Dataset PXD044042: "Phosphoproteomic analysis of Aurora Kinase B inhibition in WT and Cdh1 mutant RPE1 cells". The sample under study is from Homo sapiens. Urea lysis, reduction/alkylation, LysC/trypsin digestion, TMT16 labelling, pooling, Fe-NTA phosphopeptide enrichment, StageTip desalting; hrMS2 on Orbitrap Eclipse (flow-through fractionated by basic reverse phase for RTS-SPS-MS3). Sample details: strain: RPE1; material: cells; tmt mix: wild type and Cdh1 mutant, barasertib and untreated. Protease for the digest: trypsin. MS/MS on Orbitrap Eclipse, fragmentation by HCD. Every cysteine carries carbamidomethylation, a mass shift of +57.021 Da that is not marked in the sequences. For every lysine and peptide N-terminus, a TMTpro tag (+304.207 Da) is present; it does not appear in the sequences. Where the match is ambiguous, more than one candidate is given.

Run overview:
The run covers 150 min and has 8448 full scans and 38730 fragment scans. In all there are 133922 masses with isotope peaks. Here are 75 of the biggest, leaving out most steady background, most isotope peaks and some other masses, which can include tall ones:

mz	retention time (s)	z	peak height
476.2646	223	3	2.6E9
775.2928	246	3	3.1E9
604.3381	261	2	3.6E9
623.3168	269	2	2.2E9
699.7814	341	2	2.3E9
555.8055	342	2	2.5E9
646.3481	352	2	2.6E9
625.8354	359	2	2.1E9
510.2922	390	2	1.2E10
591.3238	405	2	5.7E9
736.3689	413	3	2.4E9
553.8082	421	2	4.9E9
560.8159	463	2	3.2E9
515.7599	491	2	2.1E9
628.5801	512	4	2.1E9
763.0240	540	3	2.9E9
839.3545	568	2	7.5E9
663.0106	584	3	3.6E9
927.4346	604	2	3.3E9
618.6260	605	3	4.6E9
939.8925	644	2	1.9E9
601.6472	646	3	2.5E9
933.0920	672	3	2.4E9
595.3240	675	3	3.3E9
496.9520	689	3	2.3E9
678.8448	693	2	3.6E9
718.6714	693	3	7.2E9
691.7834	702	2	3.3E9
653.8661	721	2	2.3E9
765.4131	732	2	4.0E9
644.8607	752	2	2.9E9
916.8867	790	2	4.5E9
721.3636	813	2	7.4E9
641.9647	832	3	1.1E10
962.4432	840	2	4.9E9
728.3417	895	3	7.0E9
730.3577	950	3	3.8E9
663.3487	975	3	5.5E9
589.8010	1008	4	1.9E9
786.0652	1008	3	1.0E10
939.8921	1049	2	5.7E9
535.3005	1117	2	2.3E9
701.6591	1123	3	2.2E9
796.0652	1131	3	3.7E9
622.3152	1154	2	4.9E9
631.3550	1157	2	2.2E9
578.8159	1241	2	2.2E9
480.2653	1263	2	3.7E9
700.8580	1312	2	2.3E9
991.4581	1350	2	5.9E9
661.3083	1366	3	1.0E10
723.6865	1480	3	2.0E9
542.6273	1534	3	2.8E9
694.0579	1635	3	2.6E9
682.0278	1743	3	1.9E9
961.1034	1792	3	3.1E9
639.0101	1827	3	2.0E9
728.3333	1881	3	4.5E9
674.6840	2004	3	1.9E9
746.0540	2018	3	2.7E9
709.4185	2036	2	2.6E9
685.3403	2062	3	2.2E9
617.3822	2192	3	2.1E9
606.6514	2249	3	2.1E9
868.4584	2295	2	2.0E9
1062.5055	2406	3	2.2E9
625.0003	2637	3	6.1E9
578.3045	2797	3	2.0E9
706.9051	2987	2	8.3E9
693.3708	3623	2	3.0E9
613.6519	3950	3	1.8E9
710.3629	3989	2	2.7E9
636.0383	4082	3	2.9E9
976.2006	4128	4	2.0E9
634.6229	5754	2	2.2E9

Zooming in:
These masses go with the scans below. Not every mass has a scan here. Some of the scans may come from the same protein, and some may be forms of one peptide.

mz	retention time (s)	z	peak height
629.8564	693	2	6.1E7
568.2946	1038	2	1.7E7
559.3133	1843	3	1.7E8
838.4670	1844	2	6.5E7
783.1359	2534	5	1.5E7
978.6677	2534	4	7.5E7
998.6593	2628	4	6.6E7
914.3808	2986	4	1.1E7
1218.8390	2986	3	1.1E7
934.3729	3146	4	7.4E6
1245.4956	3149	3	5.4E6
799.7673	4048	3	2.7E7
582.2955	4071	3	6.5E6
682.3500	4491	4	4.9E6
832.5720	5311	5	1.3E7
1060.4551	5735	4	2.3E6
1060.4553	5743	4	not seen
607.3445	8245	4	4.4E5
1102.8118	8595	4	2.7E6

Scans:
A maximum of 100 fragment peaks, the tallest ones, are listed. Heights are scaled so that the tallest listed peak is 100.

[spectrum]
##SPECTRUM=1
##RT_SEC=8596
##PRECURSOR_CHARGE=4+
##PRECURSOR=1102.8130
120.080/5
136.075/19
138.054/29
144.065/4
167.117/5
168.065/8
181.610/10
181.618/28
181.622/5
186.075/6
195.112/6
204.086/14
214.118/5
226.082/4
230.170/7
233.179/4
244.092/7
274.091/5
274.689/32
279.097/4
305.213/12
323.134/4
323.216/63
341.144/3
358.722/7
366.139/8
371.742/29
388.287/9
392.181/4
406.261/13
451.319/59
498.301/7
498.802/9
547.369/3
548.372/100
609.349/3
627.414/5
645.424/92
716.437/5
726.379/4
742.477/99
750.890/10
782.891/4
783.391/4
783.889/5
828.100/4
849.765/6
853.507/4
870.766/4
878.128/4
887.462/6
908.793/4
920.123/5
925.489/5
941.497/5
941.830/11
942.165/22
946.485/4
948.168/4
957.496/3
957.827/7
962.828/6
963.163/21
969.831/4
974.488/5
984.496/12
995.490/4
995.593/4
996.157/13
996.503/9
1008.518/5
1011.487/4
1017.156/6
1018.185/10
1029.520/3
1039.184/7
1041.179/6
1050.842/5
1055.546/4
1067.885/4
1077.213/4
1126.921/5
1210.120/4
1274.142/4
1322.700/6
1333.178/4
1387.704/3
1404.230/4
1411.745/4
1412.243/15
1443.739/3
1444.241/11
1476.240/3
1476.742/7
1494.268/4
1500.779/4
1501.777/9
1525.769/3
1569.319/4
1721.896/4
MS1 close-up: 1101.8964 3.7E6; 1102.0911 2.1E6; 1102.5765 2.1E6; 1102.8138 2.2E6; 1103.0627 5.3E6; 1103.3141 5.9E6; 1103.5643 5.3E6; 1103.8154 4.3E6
Annotation:
mz,ion
120.080,F immonium
136.075,Y immonium
167.117,PP-CO internal
195.112,PP internal
214.118,VN internal
226.082,NE-H2O internal
244.092,NE internal
274.689,y2++
279.097,DY internal
305.213,tag ion
323.134,NEP-H2O internal
323.216,y3++
341.144,NEP internal
358.722,b4++
371.742,y4++
392.181,LDY internal
406.261,b1+
451.319,y1+
498.301,b7-H3PO4++
548.372,y2+
627.414,y3-H2O+
645.424,y3+
716.437,b4+
742.477,y4+
782.891,b12-H3PO4++
783.391,b12-H3PO4++ M+1
783.889,b12-H3PO4++ M+2
853.507,y5-H2O+
995.593,b7-H3PO4+
Best match: TPGRPLS(ph)SYGM(ox)DSRPPM(ox)AIFELLDYIVNEPPPK
Match confidence: 85%
Alternatives: nothing close
Protein: Dual specificity mitogen-activated protein kinase kinase 1 (MAP2K1, Q02750)

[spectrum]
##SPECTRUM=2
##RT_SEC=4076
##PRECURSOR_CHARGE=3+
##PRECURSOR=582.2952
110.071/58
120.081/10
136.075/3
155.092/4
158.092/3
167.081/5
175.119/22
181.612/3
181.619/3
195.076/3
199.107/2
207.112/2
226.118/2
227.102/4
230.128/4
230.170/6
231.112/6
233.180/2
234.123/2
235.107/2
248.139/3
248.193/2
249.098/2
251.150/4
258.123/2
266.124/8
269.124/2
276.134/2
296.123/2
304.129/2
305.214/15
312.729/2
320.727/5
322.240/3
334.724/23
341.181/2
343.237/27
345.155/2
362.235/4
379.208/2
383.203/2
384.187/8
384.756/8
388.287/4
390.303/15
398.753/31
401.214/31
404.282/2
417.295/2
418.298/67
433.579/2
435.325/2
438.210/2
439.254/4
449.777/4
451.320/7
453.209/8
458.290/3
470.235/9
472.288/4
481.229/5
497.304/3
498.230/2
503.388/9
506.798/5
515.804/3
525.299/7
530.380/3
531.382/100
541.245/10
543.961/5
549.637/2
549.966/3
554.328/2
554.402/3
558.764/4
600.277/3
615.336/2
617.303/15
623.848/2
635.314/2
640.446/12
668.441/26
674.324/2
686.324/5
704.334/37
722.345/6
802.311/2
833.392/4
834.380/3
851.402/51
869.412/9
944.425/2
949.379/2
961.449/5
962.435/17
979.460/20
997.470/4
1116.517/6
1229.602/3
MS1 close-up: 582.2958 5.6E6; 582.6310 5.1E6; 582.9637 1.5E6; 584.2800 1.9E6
Annotation:
mz,ion
110.071,H immonium
120.081,F immonium
158.092,y1-NH3+
175.119,y1+
199.107,PE-CO internal
207.112,FS-CO internal
227.102,PE internal
235.107,FS internal
248.139,QF-CO internal
251.150,LH internal
266.124,HQ internal
276.134,QF internal
305.214,tag ion
334.724,b3++
379.208,LHQ internal
383.203,y3-H2O+
384.187,y3-NH3+
390.303,a1+
398.753,b4++
401.214,y3+
418.298,b1+
470.235,y4-H3PO4+
472.288,b5++
503.388,a2+
506.798,b6-H2O++
515.804,b6++
531.382,b2+
549.637,p-H3PO4+++
558.764,y9-H3PO4++
617.303,y5-H3PO4+
623.848,b8-H3PO4++
640.446,a3+
668.441,b3+
704.334,y6-H3PO4+
802.311,y6+
851.402,y7-H3PO4+
949.379,y7+
979.460,y8-H3PO4+
1116.517,y9-H3PO4+
1229.602,y10-H3PO4+
Best match: LLHQFSFS(ph)PER
Match confidence: 95%
Alternatives: nothing close
Protein: Anaphase-promoting complex subunit 2 (ANAPC2, Q9UJX6)

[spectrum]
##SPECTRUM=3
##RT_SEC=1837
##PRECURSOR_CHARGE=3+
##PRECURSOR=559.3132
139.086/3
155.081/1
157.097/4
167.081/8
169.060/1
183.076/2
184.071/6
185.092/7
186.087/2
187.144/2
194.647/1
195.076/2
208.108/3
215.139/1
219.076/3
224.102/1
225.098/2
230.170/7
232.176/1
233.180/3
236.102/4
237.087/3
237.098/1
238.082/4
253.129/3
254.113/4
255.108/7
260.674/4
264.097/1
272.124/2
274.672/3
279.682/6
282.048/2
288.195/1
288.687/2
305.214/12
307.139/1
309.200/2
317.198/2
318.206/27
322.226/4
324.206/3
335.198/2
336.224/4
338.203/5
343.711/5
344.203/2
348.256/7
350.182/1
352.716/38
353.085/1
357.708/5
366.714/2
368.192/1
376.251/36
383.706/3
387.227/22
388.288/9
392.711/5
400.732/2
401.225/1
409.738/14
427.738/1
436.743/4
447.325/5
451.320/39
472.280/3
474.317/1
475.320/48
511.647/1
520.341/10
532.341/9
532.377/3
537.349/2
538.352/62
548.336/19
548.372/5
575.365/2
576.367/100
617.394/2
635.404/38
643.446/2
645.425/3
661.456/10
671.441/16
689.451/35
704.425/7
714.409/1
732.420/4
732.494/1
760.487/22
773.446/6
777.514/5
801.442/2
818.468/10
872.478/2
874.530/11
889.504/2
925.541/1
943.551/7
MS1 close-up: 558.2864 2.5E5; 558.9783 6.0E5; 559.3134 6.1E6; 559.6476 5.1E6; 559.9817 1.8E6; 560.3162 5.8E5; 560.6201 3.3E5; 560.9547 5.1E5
Annotation:
mz,ion
157.097,PS-CO internal
167.081,PS-H2O internal
185.092,PS internal
186.087,AN internal
187.144,TI-CO internal
215.139,TI internal
260.674,y2-H2O++
282.048,NS(ph) internal
305.214,tag ion
309.200,y3-H2O++
318.206,y3++
348.256,a1+
352.716,y4-H3PO4++
353.085,ANS(ph) internal
376.251,b1+
409.738,y5-H3PO4++
447.325,a2+
451.320,y1+
475.320,b2+
520.341,y2-H2O+
538.352,y2+
548.372,a3+
576.367,b3+
617.394,y3-H2O+
635.404,y3+
661.456,a4+
671.441,b4-H2O+
689.451,b4+
704.425,y4-H3PO4+
732.494,a5+
760.487,b5+
818.468,y5-H3PO4+
874.530,b6+
889.504,y6-H3PO4+
943.551,b7-H3PO4+
Best match: AVTIANS(ph)PSK
Match confidence: 99%
Alternatives: nothing close
Protein: Serum response factor-binding protein 1 (SRFBP1, Q8NEF9)

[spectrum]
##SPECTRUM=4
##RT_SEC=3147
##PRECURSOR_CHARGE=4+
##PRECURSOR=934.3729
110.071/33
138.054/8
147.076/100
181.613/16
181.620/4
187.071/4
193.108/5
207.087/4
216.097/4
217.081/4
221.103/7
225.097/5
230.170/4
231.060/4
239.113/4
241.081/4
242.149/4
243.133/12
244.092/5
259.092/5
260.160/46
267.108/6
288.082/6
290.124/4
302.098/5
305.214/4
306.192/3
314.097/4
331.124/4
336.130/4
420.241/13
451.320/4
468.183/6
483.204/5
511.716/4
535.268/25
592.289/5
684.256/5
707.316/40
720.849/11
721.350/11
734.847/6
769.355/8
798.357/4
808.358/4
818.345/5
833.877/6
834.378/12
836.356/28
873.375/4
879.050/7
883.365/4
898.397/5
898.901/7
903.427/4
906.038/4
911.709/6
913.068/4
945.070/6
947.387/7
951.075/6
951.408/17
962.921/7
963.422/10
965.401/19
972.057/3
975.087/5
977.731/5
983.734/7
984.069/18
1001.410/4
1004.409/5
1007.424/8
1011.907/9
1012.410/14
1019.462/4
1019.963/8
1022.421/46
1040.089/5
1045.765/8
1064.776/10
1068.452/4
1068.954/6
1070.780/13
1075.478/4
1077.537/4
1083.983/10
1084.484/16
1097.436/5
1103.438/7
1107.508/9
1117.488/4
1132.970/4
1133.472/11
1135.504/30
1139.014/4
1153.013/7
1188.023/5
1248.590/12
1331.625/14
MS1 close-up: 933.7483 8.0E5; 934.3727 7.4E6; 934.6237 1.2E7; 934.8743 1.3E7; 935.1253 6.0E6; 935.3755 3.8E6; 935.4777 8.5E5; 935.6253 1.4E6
Annotation:
mz,ion
110.071,H immonium
147.076,y1+
187.071,EG internal
207.087,HS-H2O internal
216.097,SQ internal
217.081,DT internal
225.097,HS internal
231.060,DD internal
239.113,EH-CO internal
241.081,EE-H2O internal
242.149,y2-H2O+
243.133,y2-NH3+
244.092,QD internal
259.092,EE internal
260.160,y2+
267.108,EH internal
288.082,DGD internal
302.098,GDE internal
305.214,tag ion
331.124,SQD internal
420.241,b1+
468.183,HSQD internal
535.268,b2+
592.289,b3+
707.316,b4+
734.847,b11-H3PO4++
808.358,a5+
818.345,b5-H2O+
836.356,b5+
947.387,b6-H2O+
965.401,b6+
1001.410,y18++
1004.409,b7-H2O+
1011.907,b15-H3PO4++
1012.410,b15-H3PO4++ M+1
1022.421,b7+
1068.452,b16-H3PO4++
1068.954,b16-H3PO4++ M+1
1107.508,a8+
1117.488,b8-H2O+
1132.970,b17-H3PO4++
1133.472,b17-H3PO4++ M+1
1135.504,b8+
1248.590,b9+
1331.625,b10-H3PO4+
Best match: DDGDEEGLLT(ph)HS(ph)EEELEHSQDTDADDGALQ
Match confidence: 99%
Alternatives: nothing close
Protein: RNA-binding protein Raly (RALY, Q9UKM9)

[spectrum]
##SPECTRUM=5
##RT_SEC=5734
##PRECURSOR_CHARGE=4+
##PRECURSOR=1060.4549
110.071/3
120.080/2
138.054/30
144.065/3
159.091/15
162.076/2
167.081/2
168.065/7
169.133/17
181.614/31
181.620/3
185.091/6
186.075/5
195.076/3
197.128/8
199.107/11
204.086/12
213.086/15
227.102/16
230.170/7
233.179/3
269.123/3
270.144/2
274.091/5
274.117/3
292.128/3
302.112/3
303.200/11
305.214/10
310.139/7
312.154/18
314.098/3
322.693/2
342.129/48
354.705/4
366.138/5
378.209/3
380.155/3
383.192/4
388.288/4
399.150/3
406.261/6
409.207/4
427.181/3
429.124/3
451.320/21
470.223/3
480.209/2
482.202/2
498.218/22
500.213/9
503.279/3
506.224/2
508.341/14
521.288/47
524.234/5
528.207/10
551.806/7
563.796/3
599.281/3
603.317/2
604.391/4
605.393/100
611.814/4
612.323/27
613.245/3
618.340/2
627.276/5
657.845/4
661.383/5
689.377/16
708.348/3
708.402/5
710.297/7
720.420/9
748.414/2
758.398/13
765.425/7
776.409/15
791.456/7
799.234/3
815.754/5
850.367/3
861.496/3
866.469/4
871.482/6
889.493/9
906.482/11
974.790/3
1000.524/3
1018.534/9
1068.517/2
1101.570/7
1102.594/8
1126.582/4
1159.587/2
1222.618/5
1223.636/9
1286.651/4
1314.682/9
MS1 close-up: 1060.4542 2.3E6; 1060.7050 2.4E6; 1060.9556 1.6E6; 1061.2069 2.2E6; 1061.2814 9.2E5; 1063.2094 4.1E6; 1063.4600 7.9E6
Annotation:
mz,ion
159.091,W immonium
169.133,VP-CO internal
185.091,DP-CO internal
197.128,VP internal
199.107,EP-CO internal
213.086,DP internal
227.102,EP internal
274.117,DW-CO internal
302.112,DW internal
303.200,y3++
305.214,tag ion
310.139,PDP internal
312.154,VPD internal
342.129,PED internal
383.192,PVDA internal
399.150,DADP internal
406.261,b1+
409.207,VPDP internal
427.181,DPVD internal
451.320,y1+
498.218,PVDAD internal
503.279,y7++
508.341,y2+
521.288,b2+
524.234,PDPVD internal
528.207,PEDW internal
551.806,y8++
605.393,y3+
618.340,b3+
627.276,PEDWV internal
657.845,y10++
661.383,a4+
689.377,b4+
720.420,y4+
748.414,a5+
758.398,b5-H2O+
776.409,b5+
791.456,y5+
861.496,a6+
871.482,b6-H2O+
889.493,b6+
906.482,y6+
1000.524,b7-H2O+
1018.534,b7+
1101.570,b8-H3PO4+
1102.594,y8+
1286.651,b10-H3PO4+
1314.682,y10+
Best match: TDPASLET(ph)GQDS(ph)EDDSGEPEDWVPDPVDADPGK
Match confidence: 40%
Alternatives: TDPASLET(ph)GQDSEDDS(ph)GEPEDWVPDPVDADPGK (35%); TDPASLETGQDS(ph)EDDS(ph)GEPEDWVPDPVDADPGK (20%)
Positional isomers that this scan does not fully resolve.
Protein: Anaphase-promoting complex subunit 2 (ANAPC2, Q9UJX6)

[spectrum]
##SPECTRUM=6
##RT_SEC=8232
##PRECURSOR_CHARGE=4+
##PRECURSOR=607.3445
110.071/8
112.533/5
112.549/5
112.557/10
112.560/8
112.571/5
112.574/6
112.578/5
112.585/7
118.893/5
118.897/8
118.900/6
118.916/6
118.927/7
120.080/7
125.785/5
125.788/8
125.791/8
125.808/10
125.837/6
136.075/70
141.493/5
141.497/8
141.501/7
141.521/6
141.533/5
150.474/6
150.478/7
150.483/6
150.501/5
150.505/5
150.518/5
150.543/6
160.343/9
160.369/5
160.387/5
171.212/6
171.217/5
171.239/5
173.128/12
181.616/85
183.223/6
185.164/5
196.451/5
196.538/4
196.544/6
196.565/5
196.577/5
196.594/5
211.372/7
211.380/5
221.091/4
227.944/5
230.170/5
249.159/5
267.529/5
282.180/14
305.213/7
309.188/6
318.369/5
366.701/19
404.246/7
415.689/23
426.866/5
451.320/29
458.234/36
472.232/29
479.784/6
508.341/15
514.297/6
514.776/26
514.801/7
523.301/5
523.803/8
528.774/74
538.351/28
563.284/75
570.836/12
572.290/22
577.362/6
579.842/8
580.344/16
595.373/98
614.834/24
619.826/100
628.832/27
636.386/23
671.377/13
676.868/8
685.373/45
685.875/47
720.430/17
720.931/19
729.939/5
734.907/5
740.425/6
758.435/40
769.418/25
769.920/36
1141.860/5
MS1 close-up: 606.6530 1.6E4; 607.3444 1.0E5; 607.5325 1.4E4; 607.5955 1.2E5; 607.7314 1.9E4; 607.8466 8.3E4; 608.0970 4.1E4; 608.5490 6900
Annotation:
mz,ion
136.075,Y immonium
221.091,YG internal
305.213,tag ion
309.188,b3-H3PO4++
366.701,b4-H3PO4++
415.689,b4++
451.320,y1+
472.232,b5++
479.784,y6++
523.301,b7-H3PO4++
528.774,b6++
538.351,y2+
563.284,b7-H2O++
572.290,b7++
577.362,y3-H2O+
579.842,b8-H3PO4++
595.373,y3+
619.826,b8-H2O++
628.832,b8++
636.386,b9-H3PO4++
685.373,b9++
685.875,b9++ M+1
734.907,b10++
740.425,y4-H2O+
758.435,y4+
769.418,b11-H2O++
769.920,b11-H2O++ M+1
Best match: RSS(ph)DIISLLVSIYGSK
Match confidence: 65%
Alternatives: RS(ph)SDIISLLVSIYGSK (35%)
Positional isomers that this scan does not fully resolve.
Protein: Anaphase-promoting complex subunit 2 (ANAPC2, Q9UJX6)

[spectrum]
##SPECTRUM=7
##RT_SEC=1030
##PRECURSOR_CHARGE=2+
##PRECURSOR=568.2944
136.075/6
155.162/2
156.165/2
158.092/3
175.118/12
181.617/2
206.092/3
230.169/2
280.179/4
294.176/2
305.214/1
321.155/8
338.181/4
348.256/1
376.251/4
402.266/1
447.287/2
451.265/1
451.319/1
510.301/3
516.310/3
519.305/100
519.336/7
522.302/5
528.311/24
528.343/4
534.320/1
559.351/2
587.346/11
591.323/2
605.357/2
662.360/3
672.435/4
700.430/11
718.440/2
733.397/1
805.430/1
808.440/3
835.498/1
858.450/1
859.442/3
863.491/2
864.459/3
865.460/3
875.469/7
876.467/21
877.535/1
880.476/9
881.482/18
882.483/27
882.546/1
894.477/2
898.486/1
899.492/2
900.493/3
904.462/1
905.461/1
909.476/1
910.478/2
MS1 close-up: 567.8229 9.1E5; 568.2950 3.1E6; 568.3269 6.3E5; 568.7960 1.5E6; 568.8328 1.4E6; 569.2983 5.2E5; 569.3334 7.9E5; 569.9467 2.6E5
Annotation:
mz,ion
136.075,Y immonium
158.092,y1-NH3+
175.118,y1+
305.214,tag ion
321.155,y2-NH3+
338.181,y2+
348.256,a1+
376.251,b1+
447.287,b2+
451.265,y3+
516.310,b3-H3PO4+
519.305,p-H3PO4++
522.302,y4+
587.346,b4-H3PO4+
591.323,y5-H3PO4+
662.360,y6-H3PO4+
700.430,b5-H3PO4+
863.491,b6-H3PO4+
Best match: AAS(ph)AIYR
Match confidence: 99%
Alternatives: nothing close
Protein: a variant or close relative of RNA-binding protein Raly (RALY, Q9UKM9)

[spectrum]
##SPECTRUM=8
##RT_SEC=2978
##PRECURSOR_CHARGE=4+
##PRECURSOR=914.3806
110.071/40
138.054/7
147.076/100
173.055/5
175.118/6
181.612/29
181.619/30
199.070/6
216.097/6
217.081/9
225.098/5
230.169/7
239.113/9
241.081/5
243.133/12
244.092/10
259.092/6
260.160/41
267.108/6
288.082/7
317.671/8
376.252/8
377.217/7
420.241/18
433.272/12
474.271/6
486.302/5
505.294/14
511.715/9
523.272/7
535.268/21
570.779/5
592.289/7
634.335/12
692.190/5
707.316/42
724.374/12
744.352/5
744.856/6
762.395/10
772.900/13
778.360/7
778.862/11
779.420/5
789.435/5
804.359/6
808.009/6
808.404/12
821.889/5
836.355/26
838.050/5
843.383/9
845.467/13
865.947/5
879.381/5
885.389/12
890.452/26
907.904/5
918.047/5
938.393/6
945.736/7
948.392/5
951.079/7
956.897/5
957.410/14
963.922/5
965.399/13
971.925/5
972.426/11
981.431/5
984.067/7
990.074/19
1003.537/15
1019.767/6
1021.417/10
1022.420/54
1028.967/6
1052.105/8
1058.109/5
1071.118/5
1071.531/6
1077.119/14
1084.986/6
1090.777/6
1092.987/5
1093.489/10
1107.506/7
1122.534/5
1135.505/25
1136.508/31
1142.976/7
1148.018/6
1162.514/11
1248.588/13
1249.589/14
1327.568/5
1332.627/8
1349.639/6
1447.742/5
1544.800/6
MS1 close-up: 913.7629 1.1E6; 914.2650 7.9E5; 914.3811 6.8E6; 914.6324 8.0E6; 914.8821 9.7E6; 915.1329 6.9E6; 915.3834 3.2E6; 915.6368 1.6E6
Against scan 4, this peptide measures about 79.97 Da lighter. Recurring here: that scan's b4+, b5+, b6+, b7+, b8+, b9+, y1+ and y2+.
Annotation:
mz,ion
110.071,H immonium
147.076,y1+
243.133,y2-NH3+
244.092,DGA internal
260.160,y2+
288.082,DGD internal
420.241,b1+
535.268,b2+
592.289,b3+
707.316,b4+
778.360,b12-H3PO4++
778.862,b12-H3PO4++ M+1
836.355,b5+
965.399,b6+
971.925,b15-H3PO4++
1022.420,b7+
1092.987,b17-H3PO4++
1093.489,b17-H3PO4++ M+1
1107.506,a8+
1135.505,b8+
1136.508,b8+ M+1
1248.588,b9+
1249.589,b9+ M+1
1349.639,b10+
Best match: DDGDEEGLLTHS(ph)EEELEHSQDTDADDGALQ
Match confidence: 95%
Alternatives: nothing close
Protein: RNA-binding protein Raly (RALY, Q9UKM9)

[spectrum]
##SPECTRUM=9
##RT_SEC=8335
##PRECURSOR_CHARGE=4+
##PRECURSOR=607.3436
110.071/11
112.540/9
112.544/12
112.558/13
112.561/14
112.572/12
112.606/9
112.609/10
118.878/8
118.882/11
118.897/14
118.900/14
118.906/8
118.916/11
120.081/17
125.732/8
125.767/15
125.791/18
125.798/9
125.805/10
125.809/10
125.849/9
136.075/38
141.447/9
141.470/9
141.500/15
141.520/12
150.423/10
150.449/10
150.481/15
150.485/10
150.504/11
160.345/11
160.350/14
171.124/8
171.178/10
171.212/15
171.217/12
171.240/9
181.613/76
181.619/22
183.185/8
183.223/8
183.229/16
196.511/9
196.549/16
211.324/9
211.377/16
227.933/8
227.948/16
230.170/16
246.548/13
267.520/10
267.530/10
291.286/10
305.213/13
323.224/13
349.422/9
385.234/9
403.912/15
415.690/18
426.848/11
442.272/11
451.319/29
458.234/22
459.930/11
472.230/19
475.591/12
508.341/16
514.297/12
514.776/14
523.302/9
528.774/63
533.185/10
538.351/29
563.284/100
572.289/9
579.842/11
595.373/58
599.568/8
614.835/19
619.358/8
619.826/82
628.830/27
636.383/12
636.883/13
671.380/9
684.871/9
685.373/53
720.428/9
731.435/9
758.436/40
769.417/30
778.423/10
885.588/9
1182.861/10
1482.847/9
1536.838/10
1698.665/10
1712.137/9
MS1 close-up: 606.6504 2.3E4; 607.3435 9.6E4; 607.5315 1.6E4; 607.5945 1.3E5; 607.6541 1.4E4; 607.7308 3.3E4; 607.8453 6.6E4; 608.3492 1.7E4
Annotation:
mz,ion
136.075,Y immonium
305.213,tag ion
415.690,b4++
451.319,y1+
472.230,b5++
523.302,b7-H3PO4++
528.774,b6++
538.351,y2+
563.284,b7-H2O++
572.289,b7++
579.842,b8-H3PO4++
595.373,y3+
619.826,b8-H2O++
628.830,b8++
636.383,b9-H3PO4++
636.883,b9-H3PO4++ M+1
685.373,b9++
758.436,y4+
769.417,b11-H2O++
778.423,b11++
Best match: RSS(ph)DIISLLVSIYGSK
Match confidence: 65%
Alternatives: RS(ph)SDIISLLVSIYGSK (35%)
Positional isomers that this scan does not fully resolve.
Protein: Anaphase-promoting complex subunit 2 (ANAPC2, Q9UJX6)

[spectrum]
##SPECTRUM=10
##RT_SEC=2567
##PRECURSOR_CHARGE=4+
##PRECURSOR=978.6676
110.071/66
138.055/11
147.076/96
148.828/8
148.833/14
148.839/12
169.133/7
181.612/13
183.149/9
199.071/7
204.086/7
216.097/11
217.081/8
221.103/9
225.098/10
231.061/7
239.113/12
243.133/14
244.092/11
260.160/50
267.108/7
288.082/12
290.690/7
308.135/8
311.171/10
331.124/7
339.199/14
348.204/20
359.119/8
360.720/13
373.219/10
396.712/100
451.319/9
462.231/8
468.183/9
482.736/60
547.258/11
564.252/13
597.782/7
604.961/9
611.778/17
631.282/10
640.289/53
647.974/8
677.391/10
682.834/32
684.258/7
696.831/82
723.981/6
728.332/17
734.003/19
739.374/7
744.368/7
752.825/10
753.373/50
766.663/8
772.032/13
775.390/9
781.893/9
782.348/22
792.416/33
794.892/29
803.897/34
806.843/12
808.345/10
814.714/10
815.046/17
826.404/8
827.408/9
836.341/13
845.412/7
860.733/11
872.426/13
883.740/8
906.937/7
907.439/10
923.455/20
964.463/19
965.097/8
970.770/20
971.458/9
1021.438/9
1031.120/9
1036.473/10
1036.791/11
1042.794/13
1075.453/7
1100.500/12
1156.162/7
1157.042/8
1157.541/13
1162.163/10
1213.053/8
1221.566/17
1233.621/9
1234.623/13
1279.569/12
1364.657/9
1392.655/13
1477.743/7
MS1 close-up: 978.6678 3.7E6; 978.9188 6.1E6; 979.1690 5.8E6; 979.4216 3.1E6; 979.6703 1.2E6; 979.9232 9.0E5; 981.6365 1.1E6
Relative to scan 8, this peptide measures about 257.15 Da heavier. Shared peaks include scan 8's y1+ and y2+. Shifted by that mass: that scan's b1+ to 677.391 (b3+ here), b2+ to 792.416 (b4+ here), b4+ to 964.463 (b6+ here), b7+ to 1279.569 (b9+ here), b8+ to 1392.655 (b10+ here).
Annotation:
mz,ion
110.071,H immonium
147.076,y1+
199.071,DT-H2O internal
216.097,SQ internal
217.081,DT internal
221.103,TH-H2O internal
225.098,HS internal
231.061,DD internal
239.113,TH internal
243.133,y2-NH3+
244.092,QD internal
260.160,y2+
267.108,EH internal
288.082,DDG internal
331.124,SQD internal
339.199,b3++
359.119,ADDG internal
396.712,b4++
468.183,HSQD internal
482.736,b6++
547.258,b7++
611.778,b8++
631.282,b9-H2O++
640.289,b9++
677.391,b3+
696.831,b10++
744.368,b11-H2O++
753.373,b11++
766.663,b17+++
775.390,b4-NH3+
792.416,b4+
794.892,b12-H2O++
803.897,b12++
872.426,b13++
906.937,b14-H3PO4++
907.439,b14-H3PO4++ M+1
964.463,b6+
971.458,b15-H3PO4++
1100.500,b17-H3PO4++
1157.042,b18-H3PO4++
1157.541,b18-H3PO4++ M+1
1221.566,b19-H3PO4++
1279.569,b9+
1364.657,a10+
1392.655,b10+
Best match: TRDDGDEEGLLTHS(ph)EEELEHSQDTDADDGALQ
Match confidence: 95%
Alternatives: nothing close
Protein: RNA-binding protein Raly (RALY, Q9UKM9)

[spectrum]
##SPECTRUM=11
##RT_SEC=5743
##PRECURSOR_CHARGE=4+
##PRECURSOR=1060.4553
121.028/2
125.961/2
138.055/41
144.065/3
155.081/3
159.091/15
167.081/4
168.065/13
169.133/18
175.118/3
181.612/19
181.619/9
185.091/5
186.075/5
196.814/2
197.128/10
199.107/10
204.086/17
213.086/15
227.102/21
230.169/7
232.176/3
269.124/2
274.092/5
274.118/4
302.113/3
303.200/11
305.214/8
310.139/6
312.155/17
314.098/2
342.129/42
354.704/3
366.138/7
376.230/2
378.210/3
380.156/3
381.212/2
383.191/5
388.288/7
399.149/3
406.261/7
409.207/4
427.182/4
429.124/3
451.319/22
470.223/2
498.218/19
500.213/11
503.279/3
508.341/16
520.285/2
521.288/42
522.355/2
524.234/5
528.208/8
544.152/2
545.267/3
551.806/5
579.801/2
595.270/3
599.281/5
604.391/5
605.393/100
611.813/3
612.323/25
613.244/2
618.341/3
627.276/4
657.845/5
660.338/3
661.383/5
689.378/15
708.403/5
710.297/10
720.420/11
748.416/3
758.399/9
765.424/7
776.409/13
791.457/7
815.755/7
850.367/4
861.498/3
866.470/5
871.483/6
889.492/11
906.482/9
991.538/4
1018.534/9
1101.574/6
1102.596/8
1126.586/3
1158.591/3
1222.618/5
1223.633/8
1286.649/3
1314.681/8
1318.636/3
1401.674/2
Annotation:
mz,ion
159.091,W immonium
303.200,y3++
305.214,tag ion
310.139,PDP internal
312.155,VPD internal
342.129,PED internal
383.191,PVDA internal
399.149,DADP internal
406.261,b1+
409.207,VPDP internal
427.182,DPVD internal
451.319,y1+
498.218,PVDAD internal
503.279,y7++
508.341,y2+
521.288,b2+
524.234,PDPVD internal
528.208,PEDW internal
551.806,y8++
595.270,PDPVDA internal
605.393,y3+
618.341,b3+
627.276,PEDWV internal
657.845,y10++
661.383,a4+
689.378,b4+
720.420,y4+
748.416,a5+
758.399,b5-H2O+
776.409,b5+
791.457,y5+
861.498,a6+
871.483,b6-H2O+
889.492,b6+
906.482,y6+
1018.534,b7+
1101.574,b8-H3PO4+
1102.596,y8+
1158.591,b9-H3PO4+
1286.649,b10-H3PO4+
1314.681,y10+
1401.674,b11-H3PO4+
Best match: TDPASLET(ph)GQDS(ph)EDDSGEPEDWVPDPVDADPGK
Match confidence: 50%
Alternatives: TDPASLET(ph)GQDSEDDS(ph)GEPEDWVPDPVDADPGK (45%)
Positional isomers that this scan does not fully resolve.
Protein: Anaphase-promoting complex subunit 2 (ANAPC2, Q9UJX6)

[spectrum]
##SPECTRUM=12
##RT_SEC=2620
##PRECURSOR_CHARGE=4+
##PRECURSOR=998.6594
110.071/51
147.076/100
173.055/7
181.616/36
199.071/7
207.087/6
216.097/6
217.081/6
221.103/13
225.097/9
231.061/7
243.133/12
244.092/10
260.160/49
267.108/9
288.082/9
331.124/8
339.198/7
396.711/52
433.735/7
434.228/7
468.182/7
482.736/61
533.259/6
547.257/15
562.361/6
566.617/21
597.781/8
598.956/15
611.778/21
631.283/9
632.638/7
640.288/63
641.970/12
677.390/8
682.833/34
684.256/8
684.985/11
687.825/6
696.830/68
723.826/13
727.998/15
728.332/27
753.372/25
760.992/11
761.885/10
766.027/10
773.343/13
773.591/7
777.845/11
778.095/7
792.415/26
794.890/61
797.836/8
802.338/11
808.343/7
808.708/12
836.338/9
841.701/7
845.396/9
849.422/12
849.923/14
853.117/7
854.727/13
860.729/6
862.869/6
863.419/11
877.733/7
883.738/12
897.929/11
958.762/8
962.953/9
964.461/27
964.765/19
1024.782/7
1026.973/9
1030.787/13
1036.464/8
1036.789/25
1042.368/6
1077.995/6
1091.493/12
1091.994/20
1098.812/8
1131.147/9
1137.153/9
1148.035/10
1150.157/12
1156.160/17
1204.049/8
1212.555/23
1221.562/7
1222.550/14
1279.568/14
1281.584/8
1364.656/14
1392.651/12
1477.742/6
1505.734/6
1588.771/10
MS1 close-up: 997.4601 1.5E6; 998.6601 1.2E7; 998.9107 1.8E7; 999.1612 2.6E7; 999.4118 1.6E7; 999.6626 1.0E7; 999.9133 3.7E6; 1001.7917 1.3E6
Against scan 10, the neutral mass is about 79.97 Da heavier. The peaks in common include that scan's b8++, b9+, b9++, b10+, b10++, b11++, y1+ and y2+.
Annotation:
mz,ion
110.071,H immonium
147.076,y1+
173.055,DG internal
199.071,SE-H2O internal
207.087,HS-H2O internal
216.097,QD-CO internal
217.081,SE internal
225.097,HS internal
231.061,DD internal
243.133,y2-NH3+
244.092,QD internal
260.160,y2+
267.108,EH internal
288.082,DDG internal
339.198,b3++
396.711,b4++
482.736,b6++
547.257,b7++
562.361,b2+
611.778,b8++
631.283,b9-H2O++
640.288,b9++
677.390,b3+
687.825,b10-H2O++
696.830,b10++
753.372,b11++
792.415,b4+
794.890,b12-H3PO4++
863.419,b13-H3PO4++
964.461,b6+
1221.562,b19-H3PO4++
1222.550,b8+
1279.568,b9+
1364.656,a10+
1392.651,b10+
1477.742,a11+
1505.734,b11+
1588.771,b12-H3PO4+
Best match: TRDDGDEEGLLT(ph)HSEEELEHS(ph)QDTDADDGALQ
Match confidence: 55%
Alternatives: TRDDGDEEGLLT(ph)HSEEELEHSQDT(ph)DADDGALQ (25%); TRDDGDEEGLLT(ph)HS(ph)EEELEHSQDTDADDGALQ (10%)
Positional isomers that this scan does not fully resolve.
Protein: RNA-binding protein Raly (RALY, Q9UKM9)

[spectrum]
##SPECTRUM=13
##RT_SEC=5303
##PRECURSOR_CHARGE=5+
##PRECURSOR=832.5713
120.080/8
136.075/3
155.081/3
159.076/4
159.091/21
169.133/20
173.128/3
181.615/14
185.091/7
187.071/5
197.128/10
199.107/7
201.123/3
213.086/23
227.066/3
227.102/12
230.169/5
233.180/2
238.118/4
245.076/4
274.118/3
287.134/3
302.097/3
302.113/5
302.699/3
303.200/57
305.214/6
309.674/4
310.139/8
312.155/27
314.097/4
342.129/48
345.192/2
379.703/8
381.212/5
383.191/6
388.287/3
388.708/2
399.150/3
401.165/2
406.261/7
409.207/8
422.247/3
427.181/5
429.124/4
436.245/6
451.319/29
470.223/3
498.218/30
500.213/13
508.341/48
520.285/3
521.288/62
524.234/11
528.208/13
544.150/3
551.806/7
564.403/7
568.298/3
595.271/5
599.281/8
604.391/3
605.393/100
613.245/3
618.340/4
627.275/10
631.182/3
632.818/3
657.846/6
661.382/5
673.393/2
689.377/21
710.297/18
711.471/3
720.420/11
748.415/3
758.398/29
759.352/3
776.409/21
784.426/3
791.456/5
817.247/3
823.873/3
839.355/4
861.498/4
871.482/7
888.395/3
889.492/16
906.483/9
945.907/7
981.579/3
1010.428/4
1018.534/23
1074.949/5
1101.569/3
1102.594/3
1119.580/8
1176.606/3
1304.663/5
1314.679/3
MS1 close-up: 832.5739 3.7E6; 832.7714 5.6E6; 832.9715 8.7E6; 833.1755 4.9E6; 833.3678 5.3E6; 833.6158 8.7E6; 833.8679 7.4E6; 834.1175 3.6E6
Annotation:
mz,ion
155.081,PG internal
159.076,AS internal
159.091,W immonium
169.133,VP-CO internal
173.128,SL-CO internal
185.091,DP-CO internal
187.071,GE internal
197.128,VP internal
199.107,EP-CO internal
201.123,SL internal
213.086,DP internal
227.066,ED-H2O internal
227.102,EP internal
245.076,ED internal
274.118,DW-CO internal
287.134,TGQ internal
302.097,DAD internal
302.113,DW internal
303.200,y3++
305.214,tag ion
310.139,PDP internal
312.155,VPD internal
342.129,PED internal
383.191,PVDA internal
399.150,DADP internal
401.165,VDAD internal
406.261,b1+
409.207,VPDP internal
427.181,DPVD internal
451.319,y1+
498.218,PVDAD internal
508.341,y2+
521.288,b2+
524.234,PDPVD internal
528.208,PEDW internal
551.806,y8++
595.271,PDPVDA internal
605.393,y3+
618.340,b3+
627.275,PEDWV internal
657.846,y10++
661.382,a4+
689.377,b4+
720.420,y4+
748.415,a5+
758.398,b5-H2O+
776.409,b5+
791.456,y5+
861.498,a6+
871.482,b6-H2O+
889.492,b6+
906.483,y6+
1018.534,b7+
1101.569,b8-H2O+
1119.580,b8+
1176.606,b9+
1304.663,b10+
1314.679,y10+
Best match: TDPASLETGQDS(ph)EDDSGEPEDWVPDPVDADPGK
Match confidence: 55%
Alternatives: TDPASLETGQDSEDDS(ph)GEPEDWVPDPVDADPGK (40%)
Positional isomers that this scan does not fully resolve.
Protein: Anaphase-promoting complex subunit 2 (ANAPC2, Q9UJX6)

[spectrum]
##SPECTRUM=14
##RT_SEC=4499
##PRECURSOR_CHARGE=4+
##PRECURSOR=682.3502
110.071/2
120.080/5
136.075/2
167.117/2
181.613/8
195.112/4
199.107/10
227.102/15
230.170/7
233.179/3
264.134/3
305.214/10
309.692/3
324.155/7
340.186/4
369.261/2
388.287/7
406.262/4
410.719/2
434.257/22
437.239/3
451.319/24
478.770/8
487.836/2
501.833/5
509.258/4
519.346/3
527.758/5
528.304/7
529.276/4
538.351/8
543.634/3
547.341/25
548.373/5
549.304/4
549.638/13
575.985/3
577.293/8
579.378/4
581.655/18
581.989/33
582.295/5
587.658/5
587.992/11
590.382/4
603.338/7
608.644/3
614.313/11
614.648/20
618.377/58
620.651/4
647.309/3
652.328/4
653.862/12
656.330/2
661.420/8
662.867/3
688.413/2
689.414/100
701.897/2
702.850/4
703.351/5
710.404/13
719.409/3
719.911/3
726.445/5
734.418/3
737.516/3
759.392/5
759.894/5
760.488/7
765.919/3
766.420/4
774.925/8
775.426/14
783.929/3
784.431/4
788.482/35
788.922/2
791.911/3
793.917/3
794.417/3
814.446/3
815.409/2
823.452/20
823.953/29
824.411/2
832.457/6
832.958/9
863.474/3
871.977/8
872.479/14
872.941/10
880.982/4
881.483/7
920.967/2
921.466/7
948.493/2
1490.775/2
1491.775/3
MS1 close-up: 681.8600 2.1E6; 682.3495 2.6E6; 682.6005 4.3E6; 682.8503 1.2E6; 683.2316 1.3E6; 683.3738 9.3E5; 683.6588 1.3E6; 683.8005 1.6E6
Annotation:
mz,ion
120.080,F immonium
305.214,tag ion
324.155,PPE internal
340.186,PEL internal
406.262,a1+
434.257,b1+
437.239,PPEL internal
451.319,y1+
519.346,a2+
547.341,b2+
579.378,y2+
590.382,a3+
618.377,b3+
652.328,y8-H3PO4++
661.420,a4+
689.414,b4+
702.850,y9-H3PO4++
703.351,y9-H3PO4++ M+1
726.445,y3+
759.392,y10-H3PO4++
759.894,y10-H3PO4++ M+1
760.488,a5+
788.482,b5+
920.967,y13-H3PO4++
Best match: ELAAVPPELTGS(ph)RQS(ph)FQK
Match confidence: 90%
Alternatives: nothing close
Protein: Putative segment polarity protein dishevelled homolog DVL1P1 (DVL1P1, P54792) (or a close relative)

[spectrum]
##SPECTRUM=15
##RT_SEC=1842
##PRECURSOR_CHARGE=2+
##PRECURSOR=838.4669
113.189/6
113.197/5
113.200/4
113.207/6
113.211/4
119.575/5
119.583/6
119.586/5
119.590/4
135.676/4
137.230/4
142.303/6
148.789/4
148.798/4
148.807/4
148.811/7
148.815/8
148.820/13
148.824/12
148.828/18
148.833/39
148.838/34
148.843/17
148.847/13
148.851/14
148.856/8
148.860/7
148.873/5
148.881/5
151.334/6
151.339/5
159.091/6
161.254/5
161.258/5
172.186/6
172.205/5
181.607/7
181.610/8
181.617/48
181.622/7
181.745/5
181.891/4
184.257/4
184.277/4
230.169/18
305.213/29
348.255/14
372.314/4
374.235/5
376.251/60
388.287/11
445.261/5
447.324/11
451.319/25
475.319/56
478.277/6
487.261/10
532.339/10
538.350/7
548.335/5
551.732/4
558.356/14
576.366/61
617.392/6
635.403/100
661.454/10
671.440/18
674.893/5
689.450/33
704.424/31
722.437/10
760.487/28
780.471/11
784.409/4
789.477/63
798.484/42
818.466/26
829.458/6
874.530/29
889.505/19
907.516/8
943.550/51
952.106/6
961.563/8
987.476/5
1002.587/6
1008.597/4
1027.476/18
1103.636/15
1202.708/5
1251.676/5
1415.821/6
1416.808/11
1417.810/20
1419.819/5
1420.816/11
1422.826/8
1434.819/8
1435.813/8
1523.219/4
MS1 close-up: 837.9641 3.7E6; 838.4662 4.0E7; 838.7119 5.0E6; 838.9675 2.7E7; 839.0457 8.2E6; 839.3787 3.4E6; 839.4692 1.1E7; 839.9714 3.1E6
Same neutral mass as scan 3, in a different charge state and at about the same time. The peaks in common include that scan's b2+, b3+, b4+, b5+, b6+, y1+, y2+ and y3+.
Annotation:
mz,ion
305.213,tag ion
348.255,a1+
376.251,b1+
445.261,y6-H3PO4++
447.324,a2+
451.319,y1+
475.319,b2+
538.350,y2+
558.356,b3-H2O+
576.366,b3+
617.392,y3-H2O+
635.403,y3+
661.454,a4+
671.440,b4-H2O+
689.450,b4+
704.424,y4-H3PO4+
760.487,b5+
789.477,p-H3PO4++
818.466,y5-H3PO4+
829.458,p-H2O++
874.530,b6+
889.505,y6-H3PO4+
943.550,b7-H3PO4+
987.476,y6+
1002.587,y7-H3PO4+
1103.636,y8-H3PO4+
1202.708,y9-H3PO4+
Best match: AVTIANS(ph)PSK
Match confidence: 99%
Alternatives: nothing close
Protein: Serum response factor-binding protein 1 (SRFBP1, Q8NEF9)

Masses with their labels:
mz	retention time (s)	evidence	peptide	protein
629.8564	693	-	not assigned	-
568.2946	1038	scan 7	AAS(ph)AIYR	a variant or close relative of RALY
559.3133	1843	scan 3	AVTIANS(ph)PSK	SRFBP1
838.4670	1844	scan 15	AVTIANS(ph)PSK	SRFBP1
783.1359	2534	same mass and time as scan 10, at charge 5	TRDDGDEEGLLTHS(ph)EEELEHSQDTDADDGALQ	RALY
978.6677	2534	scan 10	TRDDGDEEGLLTHS(ph)EEELEHSQDTDADDGALQ	RALY
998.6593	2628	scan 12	TRDDGDEEGLLT(ph)HSEEELEHS(ph)QDTDADDGALQ (site uncertain)	RALY
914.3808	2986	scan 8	DDGDEEGLLTHS(ph)EEELEHSQDTDADDGALQ	RALY
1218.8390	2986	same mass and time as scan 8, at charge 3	DDGDEEGLLTHS(ph)EEELEHSQDTDADDGALQ	RALY
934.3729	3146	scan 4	DDGDEEGLLT(ph)HS(ph)EEELEHSQDTDADDGALQ	RALY
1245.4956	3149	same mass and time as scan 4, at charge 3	DDGDEEGLLT(ph)HS(ph)EEELEHSQDTDADDGALQ	RALY
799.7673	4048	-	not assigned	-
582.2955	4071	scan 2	LLHQFSFS(ph)PER	ANAPC2
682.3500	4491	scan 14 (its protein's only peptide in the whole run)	ELAAVPPELTGS(ph)RQS(ph)FQK	DVL1P1 (or a close relative) (rests on one peptide)
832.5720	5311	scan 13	TDPASLETGQDS(ph)EDDSGEPEDWVPDPVDADPGK (site uncertain)	ANAPC2
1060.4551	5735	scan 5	TDPASLET(ph)GQDS(ph)EDDSGEPEDWVPDPVDADPGK (site uncertain)	ANAPC2
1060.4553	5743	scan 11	TDPASLET(ph)GQDS(ph)EDDSGEPEDWVPDPVDADPGK (site uncertain)	ANAPC2
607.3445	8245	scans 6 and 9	RSS(ph)DIISLLVSIYGSK (site uncertain)	ANAPC2
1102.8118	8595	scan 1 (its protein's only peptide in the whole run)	TPGRPLS(ph)SYGM(ox)DSRPPM(ox)AIFELLDYIVNEPPPK	MAP2K1 (rests on one peptide)

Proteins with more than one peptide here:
- Scans 2, 5, 6, 9, 11 and 13: 3 peptides of Anaphase-promoting complex subunit 2 (ANAPC2, Q9UJX6). These scans cover residues 459-491, 497-512 and 527-537 of its 822 residues.
- Scans 4, 7, 8, 10 and 12: 3 peptides of RNA-binding protein Raly (RALY, Q9UKM9) or of its close relatives.